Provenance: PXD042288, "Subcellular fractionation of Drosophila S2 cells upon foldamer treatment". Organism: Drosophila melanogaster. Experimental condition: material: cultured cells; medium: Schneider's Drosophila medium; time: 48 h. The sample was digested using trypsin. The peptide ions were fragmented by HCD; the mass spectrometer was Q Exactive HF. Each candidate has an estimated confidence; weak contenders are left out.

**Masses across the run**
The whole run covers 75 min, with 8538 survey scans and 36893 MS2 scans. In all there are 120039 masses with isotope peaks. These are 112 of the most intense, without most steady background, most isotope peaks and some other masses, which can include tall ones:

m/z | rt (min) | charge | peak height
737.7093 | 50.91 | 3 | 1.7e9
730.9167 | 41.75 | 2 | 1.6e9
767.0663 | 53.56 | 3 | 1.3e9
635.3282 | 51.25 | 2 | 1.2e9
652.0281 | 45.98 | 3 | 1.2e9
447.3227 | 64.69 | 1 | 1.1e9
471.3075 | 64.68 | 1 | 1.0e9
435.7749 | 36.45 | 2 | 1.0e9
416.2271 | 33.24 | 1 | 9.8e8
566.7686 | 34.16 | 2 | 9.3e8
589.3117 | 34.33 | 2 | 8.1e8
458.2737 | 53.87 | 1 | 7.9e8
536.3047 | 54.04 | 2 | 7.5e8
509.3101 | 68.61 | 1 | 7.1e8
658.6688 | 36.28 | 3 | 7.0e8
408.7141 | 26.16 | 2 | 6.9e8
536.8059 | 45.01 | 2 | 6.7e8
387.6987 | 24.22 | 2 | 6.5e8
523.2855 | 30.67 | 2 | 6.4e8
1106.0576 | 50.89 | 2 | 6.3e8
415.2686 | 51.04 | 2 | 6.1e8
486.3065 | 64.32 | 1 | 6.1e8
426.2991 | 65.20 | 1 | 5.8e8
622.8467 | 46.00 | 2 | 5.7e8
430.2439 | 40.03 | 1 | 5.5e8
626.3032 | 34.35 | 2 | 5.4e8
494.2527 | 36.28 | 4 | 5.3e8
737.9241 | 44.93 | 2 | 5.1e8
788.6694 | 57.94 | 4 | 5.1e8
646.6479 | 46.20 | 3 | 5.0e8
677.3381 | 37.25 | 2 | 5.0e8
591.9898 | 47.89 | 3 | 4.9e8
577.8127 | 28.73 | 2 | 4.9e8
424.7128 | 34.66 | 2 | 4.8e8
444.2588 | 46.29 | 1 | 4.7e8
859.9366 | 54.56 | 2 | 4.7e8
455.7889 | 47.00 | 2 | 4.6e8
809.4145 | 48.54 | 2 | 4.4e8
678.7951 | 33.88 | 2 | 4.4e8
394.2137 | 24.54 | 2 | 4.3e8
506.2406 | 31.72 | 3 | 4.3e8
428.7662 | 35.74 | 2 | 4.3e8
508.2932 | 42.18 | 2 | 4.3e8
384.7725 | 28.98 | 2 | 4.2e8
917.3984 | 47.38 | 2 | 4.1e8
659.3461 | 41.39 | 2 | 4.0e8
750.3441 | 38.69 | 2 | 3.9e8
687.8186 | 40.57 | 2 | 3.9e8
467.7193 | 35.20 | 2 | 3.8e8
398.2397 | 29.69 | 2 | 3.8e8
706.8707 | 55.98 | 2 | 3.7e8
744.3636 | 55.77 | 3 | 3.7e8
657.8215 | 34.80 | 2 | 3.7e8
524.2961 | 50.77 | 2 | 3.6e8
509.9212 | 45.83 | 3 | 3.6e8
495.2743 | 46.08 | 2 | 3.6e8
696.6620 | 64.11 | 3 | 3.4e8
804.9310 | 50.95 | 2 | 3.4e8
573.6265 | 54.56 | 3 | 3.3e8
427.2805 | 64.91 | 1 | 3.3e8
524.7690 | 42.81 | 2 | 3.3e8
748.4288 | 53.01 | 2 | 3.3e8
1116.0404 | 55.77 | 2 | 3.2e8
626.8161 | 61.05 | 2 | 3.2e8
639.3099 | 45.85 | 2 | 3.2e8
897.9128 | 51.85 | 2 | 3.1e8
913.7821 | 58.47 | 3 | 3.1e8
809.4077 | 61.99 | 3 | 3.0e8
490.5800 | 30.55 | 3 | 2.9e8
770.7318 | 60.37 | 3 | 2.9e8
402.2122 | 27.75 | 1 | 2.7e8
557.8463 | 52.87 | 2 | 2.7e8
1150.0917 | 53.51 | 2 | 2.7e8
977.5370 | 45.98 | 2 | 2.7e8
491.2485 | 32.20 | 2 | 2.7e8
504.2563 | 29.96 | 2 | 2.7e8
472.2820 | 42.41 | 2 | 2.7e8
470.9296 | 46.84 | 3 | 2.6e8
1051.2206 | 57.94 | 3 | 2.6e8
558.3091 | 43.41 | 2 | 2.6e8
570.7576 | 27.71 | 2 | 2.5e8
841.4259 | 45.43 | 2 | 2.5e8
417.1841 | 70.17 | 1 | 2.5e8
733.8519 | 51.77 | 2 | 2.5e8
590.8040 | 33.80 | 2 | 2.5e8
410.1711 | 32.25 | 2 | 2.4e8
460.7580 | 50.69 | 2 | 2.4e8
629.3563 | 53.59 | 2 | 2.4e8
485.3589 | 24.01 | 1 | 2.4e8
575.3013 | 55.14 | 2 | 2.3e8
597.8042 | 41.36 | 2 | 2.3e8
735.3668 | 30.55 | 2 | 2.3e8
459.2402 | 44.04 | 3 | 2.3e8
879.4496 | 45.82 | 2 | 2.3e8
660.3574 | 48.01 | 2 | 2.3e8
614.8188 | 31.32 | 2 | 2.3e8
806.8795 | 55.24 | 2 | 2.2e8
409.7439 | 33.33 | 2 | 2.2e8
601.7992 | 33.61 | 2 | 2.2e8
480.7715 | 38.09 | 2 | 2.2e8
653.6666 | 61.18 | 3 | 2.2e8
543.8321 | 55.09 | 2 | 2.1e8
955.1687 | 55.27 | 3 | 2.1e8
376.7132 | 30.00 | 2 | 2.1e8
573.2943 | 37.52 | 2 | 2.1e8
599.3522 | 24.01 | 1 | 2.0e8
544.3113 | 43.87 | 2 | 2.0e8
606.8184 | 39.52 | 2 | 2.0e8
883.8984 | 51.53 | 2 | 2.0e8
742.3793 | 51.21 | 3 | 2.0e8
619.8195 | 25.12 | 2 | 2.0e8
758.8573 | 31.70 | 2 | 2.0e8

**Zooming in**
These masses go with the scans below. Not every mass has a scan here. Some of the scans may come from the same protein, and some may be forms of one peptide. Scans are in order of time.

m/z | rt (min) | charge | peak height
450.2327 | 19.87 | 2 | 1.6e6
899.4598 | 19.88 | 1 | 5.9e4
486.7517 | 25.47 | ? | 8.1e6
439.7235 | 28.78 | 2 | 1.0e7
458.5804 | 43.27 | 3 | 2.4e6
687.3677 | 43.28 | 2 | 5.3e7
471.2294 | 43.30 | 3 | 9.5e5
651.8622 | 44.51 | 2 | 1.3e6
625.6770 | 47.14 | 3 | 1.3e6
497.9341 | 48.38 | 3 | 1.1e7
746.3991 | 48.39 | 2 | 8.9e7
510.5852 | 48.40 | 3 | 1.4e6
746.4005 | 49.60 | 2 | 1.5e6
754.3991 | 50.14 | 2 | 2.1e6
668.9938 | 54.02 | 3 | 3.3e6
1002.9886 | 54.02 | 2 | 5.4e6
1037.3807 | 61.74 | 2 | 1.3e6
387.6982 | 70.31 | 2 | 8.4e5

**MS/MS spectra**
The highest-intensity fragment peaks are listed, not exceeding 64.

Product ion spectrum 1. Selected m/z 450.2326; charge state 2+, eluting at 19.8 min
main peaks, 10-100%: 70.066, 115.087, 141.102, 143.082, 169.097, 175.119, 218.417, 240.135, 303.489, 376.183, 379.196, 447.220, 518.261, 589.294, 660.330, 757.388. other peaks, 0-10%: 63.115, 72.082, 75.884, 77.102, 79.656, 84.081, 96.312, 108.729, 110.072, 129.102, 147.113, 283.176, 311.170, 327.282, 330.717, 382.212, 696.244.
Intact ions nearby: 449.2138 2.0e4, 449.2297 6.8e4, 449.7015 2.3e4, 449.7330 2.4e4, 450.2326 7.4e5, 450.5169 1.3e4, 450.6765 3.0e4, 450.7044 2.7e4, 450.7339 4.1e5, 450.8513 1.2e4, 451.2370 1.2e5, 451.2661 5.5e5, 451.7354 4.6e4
Peptide matches:
1) AAPAAAAGGDK [very strong, 99%]
Protein: Large ribosomal subunit protein P2 (RpLP2, P05389)
Assigned peaks:
70.066: imm P
84.081: imm K-NH3
115.087: a2
129.102: y1-H2O
141.102: AP-CO internal
143.082: b2
147.113: y1
169.097: AP internal
240.135: b3
283.176: a4
311.170: b4
376.183: y4
379.196: y9++
382.212: b5
447.220: y5
518.261: y6
589.294: y7
660.330: y8
757.388: y9

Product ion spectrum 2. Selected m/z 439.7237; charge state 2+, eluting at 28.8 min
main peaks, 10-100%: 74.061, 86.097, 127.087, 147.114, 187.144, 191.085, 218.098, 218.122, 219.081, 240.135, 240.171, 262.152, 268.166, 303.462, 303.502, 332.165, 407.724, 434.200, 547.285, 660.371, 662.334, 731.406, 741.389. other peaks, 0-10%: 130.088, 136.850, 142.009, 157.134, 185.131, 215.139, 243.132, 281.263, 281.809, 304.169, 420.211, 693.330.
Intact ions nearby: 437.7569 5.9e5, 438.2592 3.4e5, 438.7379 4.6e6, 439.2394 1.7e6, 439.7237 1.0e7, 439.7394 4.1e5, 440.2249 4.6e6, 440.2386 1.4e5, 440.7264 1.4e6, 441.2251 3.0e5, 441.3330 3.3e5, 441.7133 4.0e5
Peptide matches:
1) M[+15.9949]ALWVDK [very weak, 35%]
Protein: Replication factor C subunit 3 (RfC38, Q7KLW6), if the peptide is right
Assigned peaks:
86.097: imm L/I
130.088: y1-NH3
147.114: y1
191.085: a2
219.081: b2
268.166: b3-CH4SO
304.169: a3
332.165: b3
407.724: precursor-CH4SO++
547.285: y4
660.371: y5
731.406: y6

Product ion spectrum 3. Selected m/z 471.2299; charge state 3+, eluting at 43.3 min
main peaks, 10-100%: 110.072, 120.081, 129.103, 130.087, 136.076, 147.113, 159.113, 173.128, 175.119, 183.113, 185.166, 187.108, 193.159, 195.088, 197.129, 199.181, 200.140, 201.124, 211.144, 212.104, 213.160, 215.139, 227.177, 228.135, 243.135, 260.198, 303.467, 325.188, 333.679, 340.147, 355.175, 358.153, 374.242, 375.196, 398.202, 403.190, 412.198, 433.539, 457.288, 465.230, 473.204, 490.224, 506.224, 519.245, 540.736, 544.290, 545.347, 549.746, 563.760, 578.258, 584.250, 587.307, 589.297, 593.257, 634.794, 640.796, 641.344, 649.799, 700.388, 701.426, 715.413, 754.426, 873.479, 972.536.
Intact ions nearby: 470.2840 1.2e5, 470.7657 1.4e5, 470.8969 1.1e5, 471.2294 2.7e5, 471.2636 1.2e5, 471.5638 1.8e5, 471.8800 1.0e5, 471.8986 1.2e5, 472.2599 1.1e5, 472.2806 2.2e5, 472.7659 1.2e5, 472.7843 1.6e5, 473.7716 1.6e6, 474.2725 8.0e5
Peptide matches:
1) ILSSVGVEVDAER with a calcium ion in place of two protons (+37.947 Da); the site is not settled [strong, 90%]
Protein: Large ribosomal subunit protein P2 (RpLP2, P05389)
Assigned peaks:
175.119: y1
199.181: a2
227.177: b2
375.196: y3
465.230: precursor-H2O+++
473.204: y4-NH3
490.224: y4
506.224: y9++
540.736: y10-H2O++
549.746: y10++
584.250: y11-H2O++
589.297: y5
593.257: y11++
640.796: y12-H2O++
649.799: y12++

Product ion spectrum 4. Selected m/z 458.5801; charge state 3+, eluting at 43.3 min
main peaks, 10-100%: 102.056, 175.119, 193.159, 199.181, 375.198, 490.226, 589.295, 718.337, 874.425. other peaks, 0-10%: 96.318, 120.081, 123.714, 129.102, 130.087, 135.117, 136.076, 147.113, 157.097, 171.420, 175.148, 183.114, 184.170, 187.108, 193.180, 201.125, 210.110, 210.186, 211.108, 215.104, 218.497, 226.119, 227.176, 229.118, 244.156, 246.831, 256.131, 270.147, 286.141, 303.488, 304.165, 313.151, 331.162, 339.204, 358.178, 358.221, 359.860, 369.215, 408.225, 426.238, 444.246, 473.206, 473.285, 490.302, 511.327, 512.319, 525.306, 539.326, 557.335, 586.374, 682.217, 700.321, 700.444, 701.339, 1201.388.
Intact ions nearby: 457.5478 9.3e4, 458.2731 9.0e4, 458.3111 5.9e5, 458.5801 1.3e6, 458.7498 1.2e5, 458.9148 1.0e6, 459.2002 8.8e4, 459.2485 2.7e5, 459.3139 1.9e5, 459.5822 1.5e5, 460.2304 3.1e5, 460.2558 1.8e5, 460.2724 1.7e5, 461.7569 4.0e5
Compared with scan 3, the neutral mass is about 37.95 Da lighter. Recurring here: that scan's b2, y1, y3, y4 and y5.
Peptide matches:
1) ILSSVGVEVDAER [very strong, 99%]
Protein: Large ribosomal subunit protein P2 (RpLP2, P05389)
Assigned peaks:
102.056: imm E
129.102: VG-CO internal
157.097: VG internal
175.119: y1
183.114: LS-H2O internal
187.108: SV internal
199.181: a2
201.125: LS internal
211.108: VE-H2O internal
215.104: VD internal
227.176: b2
229.118: VE internal
286.141: GVE internal
304.165: y2
331.162: SSVG internal
375.198: y3
473.206: y4-NH3
490.226: y4
539.326: b6-H2O
557.335: b6
589.295: y5
700.321: y6-H2O
718.337: y6
874.425: y8

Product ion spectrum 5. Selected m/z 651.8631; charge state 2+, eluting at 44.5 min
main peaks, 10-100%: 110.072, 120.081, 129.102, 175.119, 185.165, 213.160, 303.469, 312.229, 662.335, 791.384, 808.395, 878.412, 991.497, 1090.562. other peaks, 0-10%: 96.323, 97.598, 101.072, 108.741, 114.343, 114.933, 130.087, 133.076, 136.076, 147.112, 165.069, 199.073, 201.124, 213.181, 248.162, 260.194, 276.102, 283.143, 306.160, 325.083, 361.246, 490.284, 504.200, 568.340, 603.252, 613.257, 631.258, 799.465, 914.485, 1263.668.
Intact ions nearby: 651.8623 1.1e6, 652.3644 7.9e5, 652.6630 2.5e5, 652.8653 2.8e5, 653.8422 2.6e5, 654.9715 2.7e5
Peptide matches:
1) VIVISEGDELTK [very strong, 99%]
Protein: Replication factor C subunit 3 (RfC38, Q7KLW6)
Assigned peaks:
129.102: y1-H2O
130.087: y1-NH3
147.112: y1
185.165: a2
201.124: IS internal
213.160: b2
248.162: y2
312.229: b3
361.246: y3
490.284: y4
662.335: y6
791.384: y7
878.412: y8
991.497: y9
1090.562: y10

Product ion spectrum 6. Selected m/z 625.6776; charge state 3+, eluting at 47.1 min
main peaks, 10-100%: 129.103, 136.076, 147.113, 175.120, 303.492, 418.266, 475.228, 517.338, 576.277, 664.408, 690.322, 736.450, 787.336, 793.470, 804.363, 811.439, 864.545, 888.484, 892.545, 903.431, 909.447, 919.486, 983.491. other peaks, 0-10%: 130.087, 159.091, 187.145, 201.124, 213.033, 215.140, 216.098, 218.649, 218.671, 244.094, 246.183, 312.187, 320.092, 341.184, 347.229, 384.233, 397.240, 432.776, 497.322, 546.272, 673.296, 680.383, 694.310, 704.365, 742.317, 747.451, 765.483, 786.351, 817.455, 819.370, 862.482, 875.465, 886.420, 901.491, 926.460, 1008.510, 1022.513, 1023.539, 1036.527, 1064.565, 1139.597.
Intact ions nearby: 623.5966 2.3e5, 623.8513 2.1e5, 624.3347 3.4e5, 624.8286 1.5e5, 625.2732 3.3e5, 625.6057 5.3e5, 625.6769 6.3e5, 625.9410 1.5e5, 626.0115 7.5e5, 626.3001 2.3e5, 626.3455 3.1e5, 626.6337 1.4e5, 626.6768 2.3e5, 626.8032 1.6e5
Peptide matches:
1) LNRLPAAGVGDM[+15.9949]FVATVK [very strong, 99%]
Protein: Large ribosomal subunit protein uL14 (RpL23, P48159)
Assigned peaks:
129.103: y1-H2O
130.087: y1-NH3
147.113: y1
201.124: y4-NH3++
246.183: y2
320.092: GDM[+15.9949] internal
347.229: y3
384.233: b3
397.240: b8++
418.266: y4
497.322: b4
517.338: y5
664.408: y6
736.450: b7
793.470: b8
811.439: y7
864.545: a9
892.545: b9
909.447: y8-NH3
926.460: y8
983.491: y9
1139.597: y11

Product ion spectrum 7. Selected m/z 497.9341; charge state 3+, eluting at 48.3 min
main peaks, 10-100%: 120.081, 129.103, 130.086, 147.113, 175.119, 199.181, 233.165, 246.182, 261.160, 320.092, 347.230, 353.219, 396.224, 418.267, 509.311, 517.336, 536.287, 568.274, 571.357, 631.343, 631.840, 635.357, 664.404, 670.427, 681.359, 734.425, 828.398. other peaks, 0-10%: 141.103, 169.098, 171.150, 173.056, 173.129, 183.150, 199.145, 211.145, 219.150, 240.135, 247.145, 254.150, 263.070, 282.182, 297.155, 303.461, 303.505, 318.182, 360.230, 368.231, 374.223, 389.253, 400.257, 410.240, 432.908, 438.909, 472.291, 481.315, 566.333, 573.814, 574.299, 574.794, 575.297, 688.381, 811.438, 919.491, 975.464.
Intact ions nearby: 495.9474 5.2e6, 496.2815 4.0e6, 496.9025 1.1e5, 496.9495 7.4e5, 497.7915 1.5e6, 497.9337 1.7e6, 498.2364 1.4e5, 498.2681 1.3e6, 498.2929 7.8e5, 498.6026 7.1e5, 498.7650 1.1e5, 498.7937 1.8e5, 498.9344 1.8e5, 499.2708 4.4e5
Compared with scan 6, the neutral mass is about 383.23 Da lighter. Shared peaks include scan 6's y1, y2, y3, y4, y5, y6 and y7. Moved by the same mass: scan 6's b7 to 353.219 (b4 here), b8 to 410.240 (b5 here), b9 to 509.311 (b6 here).
Peptide matches:
1) LPAAGVGDM[+15.9949]FVATVK [very strong, 98%]
Protein: Large ribosomal subunit protein uL14 (RpL23, P48159)
Assigned peaks:
120.081: imm F
129.103: y1-H2O
130.086: y1-NH3
147.113: y1
183.150: a2
211.145: b2
240.135: PAA internal
246.182: y2
282.182: b3
297.155: PAAG internal
318.182: FVA internal
320.092: GDM[+15.9949] internal
347.230: y3
353.219: b4
396.224: PAAGV internal
400.257: y4-H2O
410.240: b5
418.267: y4
481.315: a6
509.311: b6
517.336: y5
566.333: b7
664.404: y6
681.359: b8
811.438: y7
828.398: b9
919.491: y9-CH4SO
975.464: b10

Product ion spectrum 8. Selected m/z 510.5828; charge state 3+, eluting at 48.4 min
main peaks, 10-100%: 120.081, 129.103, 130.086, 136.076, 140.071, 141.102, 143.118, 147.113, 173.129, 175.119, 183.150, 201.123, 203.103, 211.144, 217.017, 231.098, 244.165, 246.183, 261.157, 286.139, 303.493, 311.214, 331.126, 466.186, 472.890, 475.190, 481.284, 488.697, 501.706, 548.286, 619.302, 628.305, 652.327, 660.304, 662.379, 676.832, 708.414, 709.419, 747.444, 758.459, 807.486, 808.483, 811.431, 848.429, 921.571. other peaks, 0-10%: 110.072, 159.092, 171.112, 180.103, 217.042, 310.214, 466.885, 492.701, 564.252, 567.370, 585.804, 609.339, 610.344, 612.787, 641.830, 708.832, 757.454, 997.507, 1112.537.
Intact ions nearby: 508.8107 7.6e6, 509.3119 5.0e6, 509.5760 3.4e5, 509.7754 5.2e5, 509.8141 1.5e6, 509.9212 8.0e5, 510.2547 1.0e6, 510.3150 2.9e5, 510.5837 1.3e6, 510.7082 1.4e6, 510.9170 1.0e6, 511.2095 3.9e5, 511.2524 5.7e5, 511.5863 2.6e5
Peptide matches:
1) LPAAGVGDM[+15.9949]FVATVK + a calcium ion in place of two protons (+37.947 Da) (site open) [weak, 40%]
Protein: Large ribosomal subunit protein uL14 (RpL23, P48159), if the peptide is right
Assigned peaks:
120.081: imm F
129.103: y1-H2O
130.086: y1-NH3
147.113: y1
183.150: a2
201.123: y4-NH3++
211.144: b2
246.183: y2
472.890: y14+++
628.305: y13-CH4SO++
660.304: y13++
676.832: y14-CH4SO++
708.832: y14++
747.444: y7-CH4SO
811.431: y7

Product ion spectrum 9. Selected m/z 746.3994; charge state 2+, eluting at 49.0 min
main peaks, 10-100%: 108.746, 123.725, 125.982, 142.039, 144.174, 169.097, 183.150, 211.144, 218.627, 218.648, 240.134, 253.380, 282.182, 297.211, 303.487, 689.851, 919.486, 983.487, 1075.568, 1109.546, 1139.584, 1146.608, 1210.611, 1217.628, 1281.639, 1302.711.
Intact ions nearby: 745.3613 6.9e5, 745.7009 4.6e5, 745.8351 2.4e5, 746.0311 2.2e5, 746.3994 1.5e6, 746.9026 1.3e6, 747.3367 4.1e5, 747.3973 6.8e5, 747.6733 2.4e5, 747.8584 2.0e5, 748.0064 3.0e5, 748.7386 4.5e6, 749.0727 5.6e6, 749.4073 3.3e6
Peptide matches:
1) LPAAGVGDM[+15.9949]FVATVK [strong, 90%]
Protein: Large ribosomal subunit protein uL14 (RpL23, P48159)
Assigned peaks:
183.150: a2
211.144: b2
240.134: PAA internal
282.182: b3
689.851: y14++
919.486: y9-CH4SO
983.487: y9
1139.584: y11
1146.608: y12-CH4SO
1210.611: y12
1281.639: y13

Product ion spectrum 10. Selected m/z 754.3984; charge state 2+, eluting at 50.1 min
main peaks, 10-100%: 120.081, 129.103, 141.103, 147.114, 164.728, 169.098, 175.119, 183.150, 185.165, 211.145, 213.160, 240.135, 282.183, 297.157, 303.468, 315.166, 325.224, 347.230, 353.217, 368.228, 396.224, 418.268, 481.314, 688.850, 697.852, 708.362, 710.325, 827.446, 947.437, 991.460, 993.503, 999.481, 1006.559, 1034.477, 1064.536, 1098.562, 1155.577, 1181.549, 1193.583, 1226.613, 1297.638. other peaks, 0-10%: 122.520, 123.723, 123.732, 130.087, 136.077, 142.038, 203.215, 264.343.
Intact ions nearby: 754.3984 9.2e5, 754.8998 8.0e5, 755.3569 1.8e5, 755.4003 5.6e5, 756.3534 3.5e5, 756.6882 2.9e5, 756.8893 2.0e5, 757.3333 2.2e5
Against scan 9, the neutral mass is about 16.00 Da heavier. The peaks in common include scan 9's b2 and b3. Moved by the same mass, divided by the ion's charge: scan 9's y9 to 999.481, y11 to 1155.577, y12 to 1226.613, y13 to 1297.638, y14++ to 697.852.
Peptide matches:
1) LPAAGVGDM[+31.9898]FVATVK [strong, 85%]
Protein: Large ribosomal subunit protein uL14 (RpL23, P48159)
Assigned peaks:
120.081: imm F
129.103: y1-H2O
130.087: y1-NH3
141.103: PA-CO internal
147.114: y1
169.098: PA internal
183.150: a2
211.145: b2
240.135: PAA internal
282.183: b3
297.157: PAAG internal
325.224: a4
347.230: y3
353.217: b4
396.224: PAAGV internal
418.268: y4
688.850: y14-H2O++
697.852: y14++
827.446: y7
991.460: b10
999.481: y9
1098.562: y10
1155.577: y11
1226.613: y12
1297.638: y13

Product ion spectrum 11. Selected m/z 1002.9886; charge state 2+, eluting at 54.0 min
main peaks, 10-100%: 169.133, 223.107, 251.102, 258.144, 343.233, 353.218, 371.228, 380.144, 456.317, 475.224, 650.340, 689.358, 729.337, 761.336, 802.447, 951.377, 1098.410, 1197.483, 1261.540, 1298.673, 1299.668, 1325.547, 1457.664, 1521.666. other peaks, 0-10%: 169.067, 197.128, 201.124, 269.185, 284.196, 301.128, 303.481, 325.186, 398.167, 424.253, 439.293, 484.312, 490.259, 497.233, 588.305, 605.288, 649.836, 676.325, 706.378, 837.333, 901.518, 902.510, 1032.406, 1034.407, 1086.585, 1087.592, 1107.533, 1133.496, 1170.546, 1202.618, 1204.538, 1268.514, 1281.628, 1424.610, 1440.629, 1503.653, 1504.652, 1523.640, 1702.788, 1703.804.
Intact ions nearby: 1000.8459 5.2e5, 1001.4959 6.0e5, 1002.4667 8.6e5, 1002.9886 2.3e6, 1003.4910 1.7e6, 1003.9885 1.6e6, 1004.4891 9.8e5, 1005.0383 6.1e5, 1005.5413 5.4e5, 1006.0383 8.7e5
Peptide matches:
1) ISLGLPVGAVM[+15.9949]NC[+58.0055]ADNTGAK [strong, 90%]
Protein: Large ribosomal subunit protein uL14 (RpL23, P48159)
Assigned peaks:
169.133: PV-CO internal
197.128: PV internal
201.124: b2
258.144: y3-NH3
284.196: LGL internal
325.186: PVGA internal
343.233: a4
353.218: b4-H2O
371.228: b4
424.253: PVGAV internal
456.317: a5
484.312: b5
490.259: y5
605.288: y6
676.325: y7
729.337: y15-CH4SO++
761.336: y15++
837.333: y8
951.377: y9
1098.410: y10
1197.483: y11
1261.540: y13-CH4SO
1268.514: y12
1325.547: y13
1424.610: y14
1457.664: y15-CH4SO
1503.653: y15-H2O
1504.652: y15-NH3
1521.666: y15

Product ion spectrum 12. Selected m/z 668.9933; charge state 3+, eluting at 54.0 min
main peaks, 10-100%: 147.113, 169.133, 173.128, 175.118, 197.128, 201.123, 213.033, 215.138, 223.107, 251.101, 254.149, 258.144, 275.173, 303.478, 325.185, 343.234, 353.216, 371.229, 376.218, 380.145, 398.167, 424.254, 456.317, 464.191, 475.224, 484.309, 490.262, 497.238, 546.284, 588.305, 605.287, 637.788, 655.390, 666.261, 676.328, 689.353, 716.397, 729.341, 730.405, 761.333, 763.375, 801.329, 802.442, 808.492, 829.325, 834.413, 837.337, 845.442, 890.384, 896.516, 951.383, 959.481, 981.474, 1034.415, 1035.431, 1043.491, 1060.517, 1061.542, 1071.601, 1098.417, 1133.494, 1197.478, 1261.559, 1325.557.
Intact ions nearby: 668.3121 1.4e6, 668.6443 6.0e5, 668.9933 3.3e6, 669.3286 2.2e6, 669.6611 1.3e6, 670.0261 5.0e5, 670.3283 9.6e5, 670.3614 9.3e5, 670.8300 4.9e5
The same neutral mass as scan 11, in a different charge state and at about the same time. The peaks in common include that scan's y6, y7, y8, y9, y10, y11, y13 and y15++.
Peptide matches:
1) ISLGLPVGAVM[+15.9949]NC[+58.0055]ADNTGAK [strong, 90%]
Protein: Large ribosomal subunit protein uL14 (RpL23, P48159)
Assigned peaks:
147.113: y1
173.128: a2
201.123: b2
254.149: PVG internal
258.144: y3-NH3
275.173: y3
325.185: PVGA internal
343.234: a4
353.216: b4-H2O
371.229: b4
376.218: y4
424.254: PVGAV internal
456.317: a5
484.309: b5
490.262: y5
605.287: y6
676.328: y7
729.341: y15-CH4SO++
761.333: y15++
808.492: b9
837.337: y8
951.383: y9
1034.415: y10-CH4SO
1098.417: y10
1133.494: y11-CH4SO
1197.478: y11
1325.557: y13

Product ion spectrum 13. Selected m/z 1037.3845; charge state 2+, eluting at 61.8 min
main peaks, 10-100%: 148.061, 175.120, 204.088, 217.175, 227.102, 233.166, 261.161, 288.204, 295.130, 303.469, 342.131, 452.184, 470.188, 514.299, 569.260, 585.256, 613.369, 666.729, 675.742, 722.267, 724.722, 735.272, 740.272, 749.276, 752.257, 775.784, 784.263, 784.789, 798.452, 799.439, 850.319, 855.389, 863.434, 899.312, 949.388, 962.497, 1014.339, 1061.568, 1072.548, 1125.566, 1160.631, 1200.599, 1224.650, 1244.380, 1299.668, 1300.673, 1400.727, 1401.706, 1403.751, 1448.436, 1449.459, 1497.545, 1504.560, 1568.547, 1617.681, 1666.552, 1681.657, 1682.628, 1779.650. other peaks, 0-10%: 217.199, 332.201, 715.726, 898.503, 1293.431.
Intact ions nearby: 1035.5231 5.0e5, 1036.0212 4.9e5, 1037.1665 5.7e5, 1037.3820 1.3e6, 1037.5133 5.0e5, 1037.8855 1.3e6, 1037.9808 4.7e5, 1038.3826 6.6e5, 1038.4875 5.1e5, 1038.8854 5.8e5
Peptide matches:
1) KEES[+79.9663]ESEDDDM[+15.9949]GFALFE [moderate, 75%]
2) KEESES[+79.9663]EDDDM[+15.9949]GFALFE [very weak, 15%]
Protein: Large ribosomal subunit protein P2 (RpLP2, P05389)
Assigned peaks for the leading candidate:
148.061: y1
295.130: y2
585.256: b5-H3PO4
675.742: b12-H3PO4++
715.726: b12-H2O++
724.722: b12++
749.276: b13-H3PO4++
752.257: b6-H2O
784.789: b14-H3PO4++
899.312: b7
1014.339: b8
1244.380: b10
1293.431: b11-H3PO4
1448.436: b12
1497.545: b13-H3PO4
1568.547: b14-H3PO4
1666.552: b14
1681.657: b15-H3PO4
1779.650: b15

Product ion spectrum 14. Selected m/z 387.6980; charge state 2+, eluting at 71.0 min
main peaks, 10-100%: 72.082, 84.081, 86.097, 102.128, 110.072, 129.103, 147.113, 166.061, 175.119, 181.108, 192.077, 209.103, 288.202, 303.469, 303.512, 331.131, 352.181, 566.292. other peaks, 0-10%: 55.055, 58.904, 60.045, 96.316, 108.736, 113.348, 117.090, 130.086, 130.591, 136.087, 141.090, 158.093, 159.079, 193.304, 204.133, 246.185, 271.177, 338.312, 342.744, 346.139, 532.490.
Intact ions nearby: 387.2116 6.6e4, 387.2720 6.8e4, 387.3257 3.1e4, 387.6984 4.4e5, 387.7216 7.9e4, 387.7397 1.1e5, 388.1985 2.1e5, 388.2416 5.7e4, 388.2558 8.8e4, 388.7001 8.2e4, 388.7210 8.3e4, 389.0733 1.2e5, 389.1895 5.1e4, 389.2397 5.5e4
Peptide matches: unassigned

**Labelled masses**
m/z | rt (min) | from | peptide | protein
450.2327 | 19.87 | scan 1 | AAPAAAAGGDK | RpLP2
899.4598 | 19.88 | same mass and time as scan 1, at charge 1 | AAPAAAAGGDK | RpLP2
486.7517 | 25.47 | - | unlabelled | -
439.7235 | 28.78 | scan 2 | M[+15.9949]ALWVDK (only a guess) | RfC38, if the peptide is right
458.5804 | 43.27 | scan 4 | ILSSVGVEVDAER | RpLP2
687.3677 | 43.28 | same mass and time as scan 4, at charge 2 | ILSSVGVEVDAER | RpLP2
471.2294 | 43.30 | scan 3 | ILSSVGVEVDAER with a calcium ion in place of two protons (+37.947 Da); the site is not settled | RpLP2
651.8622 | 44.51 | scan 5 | VIVISEGDELTK | RfC38
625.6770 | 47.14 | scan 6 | LNRLPAAGVGDM[+15.9949]FVATVK | RpL23
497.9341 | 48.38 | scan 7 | LPAAGVGDM[+15.9949]FVATVK | RpL23
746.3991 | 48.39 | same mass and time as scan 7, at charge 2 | LPAAGVGDM[+15.9949]FVATVK | RpL23
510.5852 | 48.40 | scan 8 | LPAAGVGDM[+15.9949]FVATVK plus a calcium ion in place of two protons (+37.947 Da), site not determined (only a guess) | RpL23, if the peptide is right
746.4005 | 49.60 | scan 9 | LPAAGVGDM[+15.9949]FVATVK | RpL23
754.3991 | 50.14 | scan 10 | LPAAGVGDM[+31.9898]FVATVK | RpL23
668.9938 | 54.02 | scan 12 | ISLGLPVGAVM[+15.9949]NC[+58.0055]ADNTGAK | RpL23
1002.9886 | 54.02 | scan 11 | ISLGLPVGAVM[+15.9949]NC[+58.0055]ADNTGAK | RpL23
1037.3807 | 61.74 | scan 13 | KEES[+79.9663]ESEDDDM[+15.9949]GFALFE (site uncertain) | RpLP2
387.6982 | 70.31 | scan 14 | unlabelled | -

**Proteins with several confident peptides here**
- Scans 1, 3, 4 and 13: 3 peptides of Large ribosomal subunit protein P2 (RpLP2, P05389). These scans cover residues 26-38, 78-88 and 97-113 of its 113 residues.
- Scans 6, 7, 9, 10, 11 and 12: 3 peptides of Large ribosomal subunit protein uL14 (RpL23, P48159). These scans cover residues 16-35 and 49-66 of its 140 residues. Scan 8 may belong here too.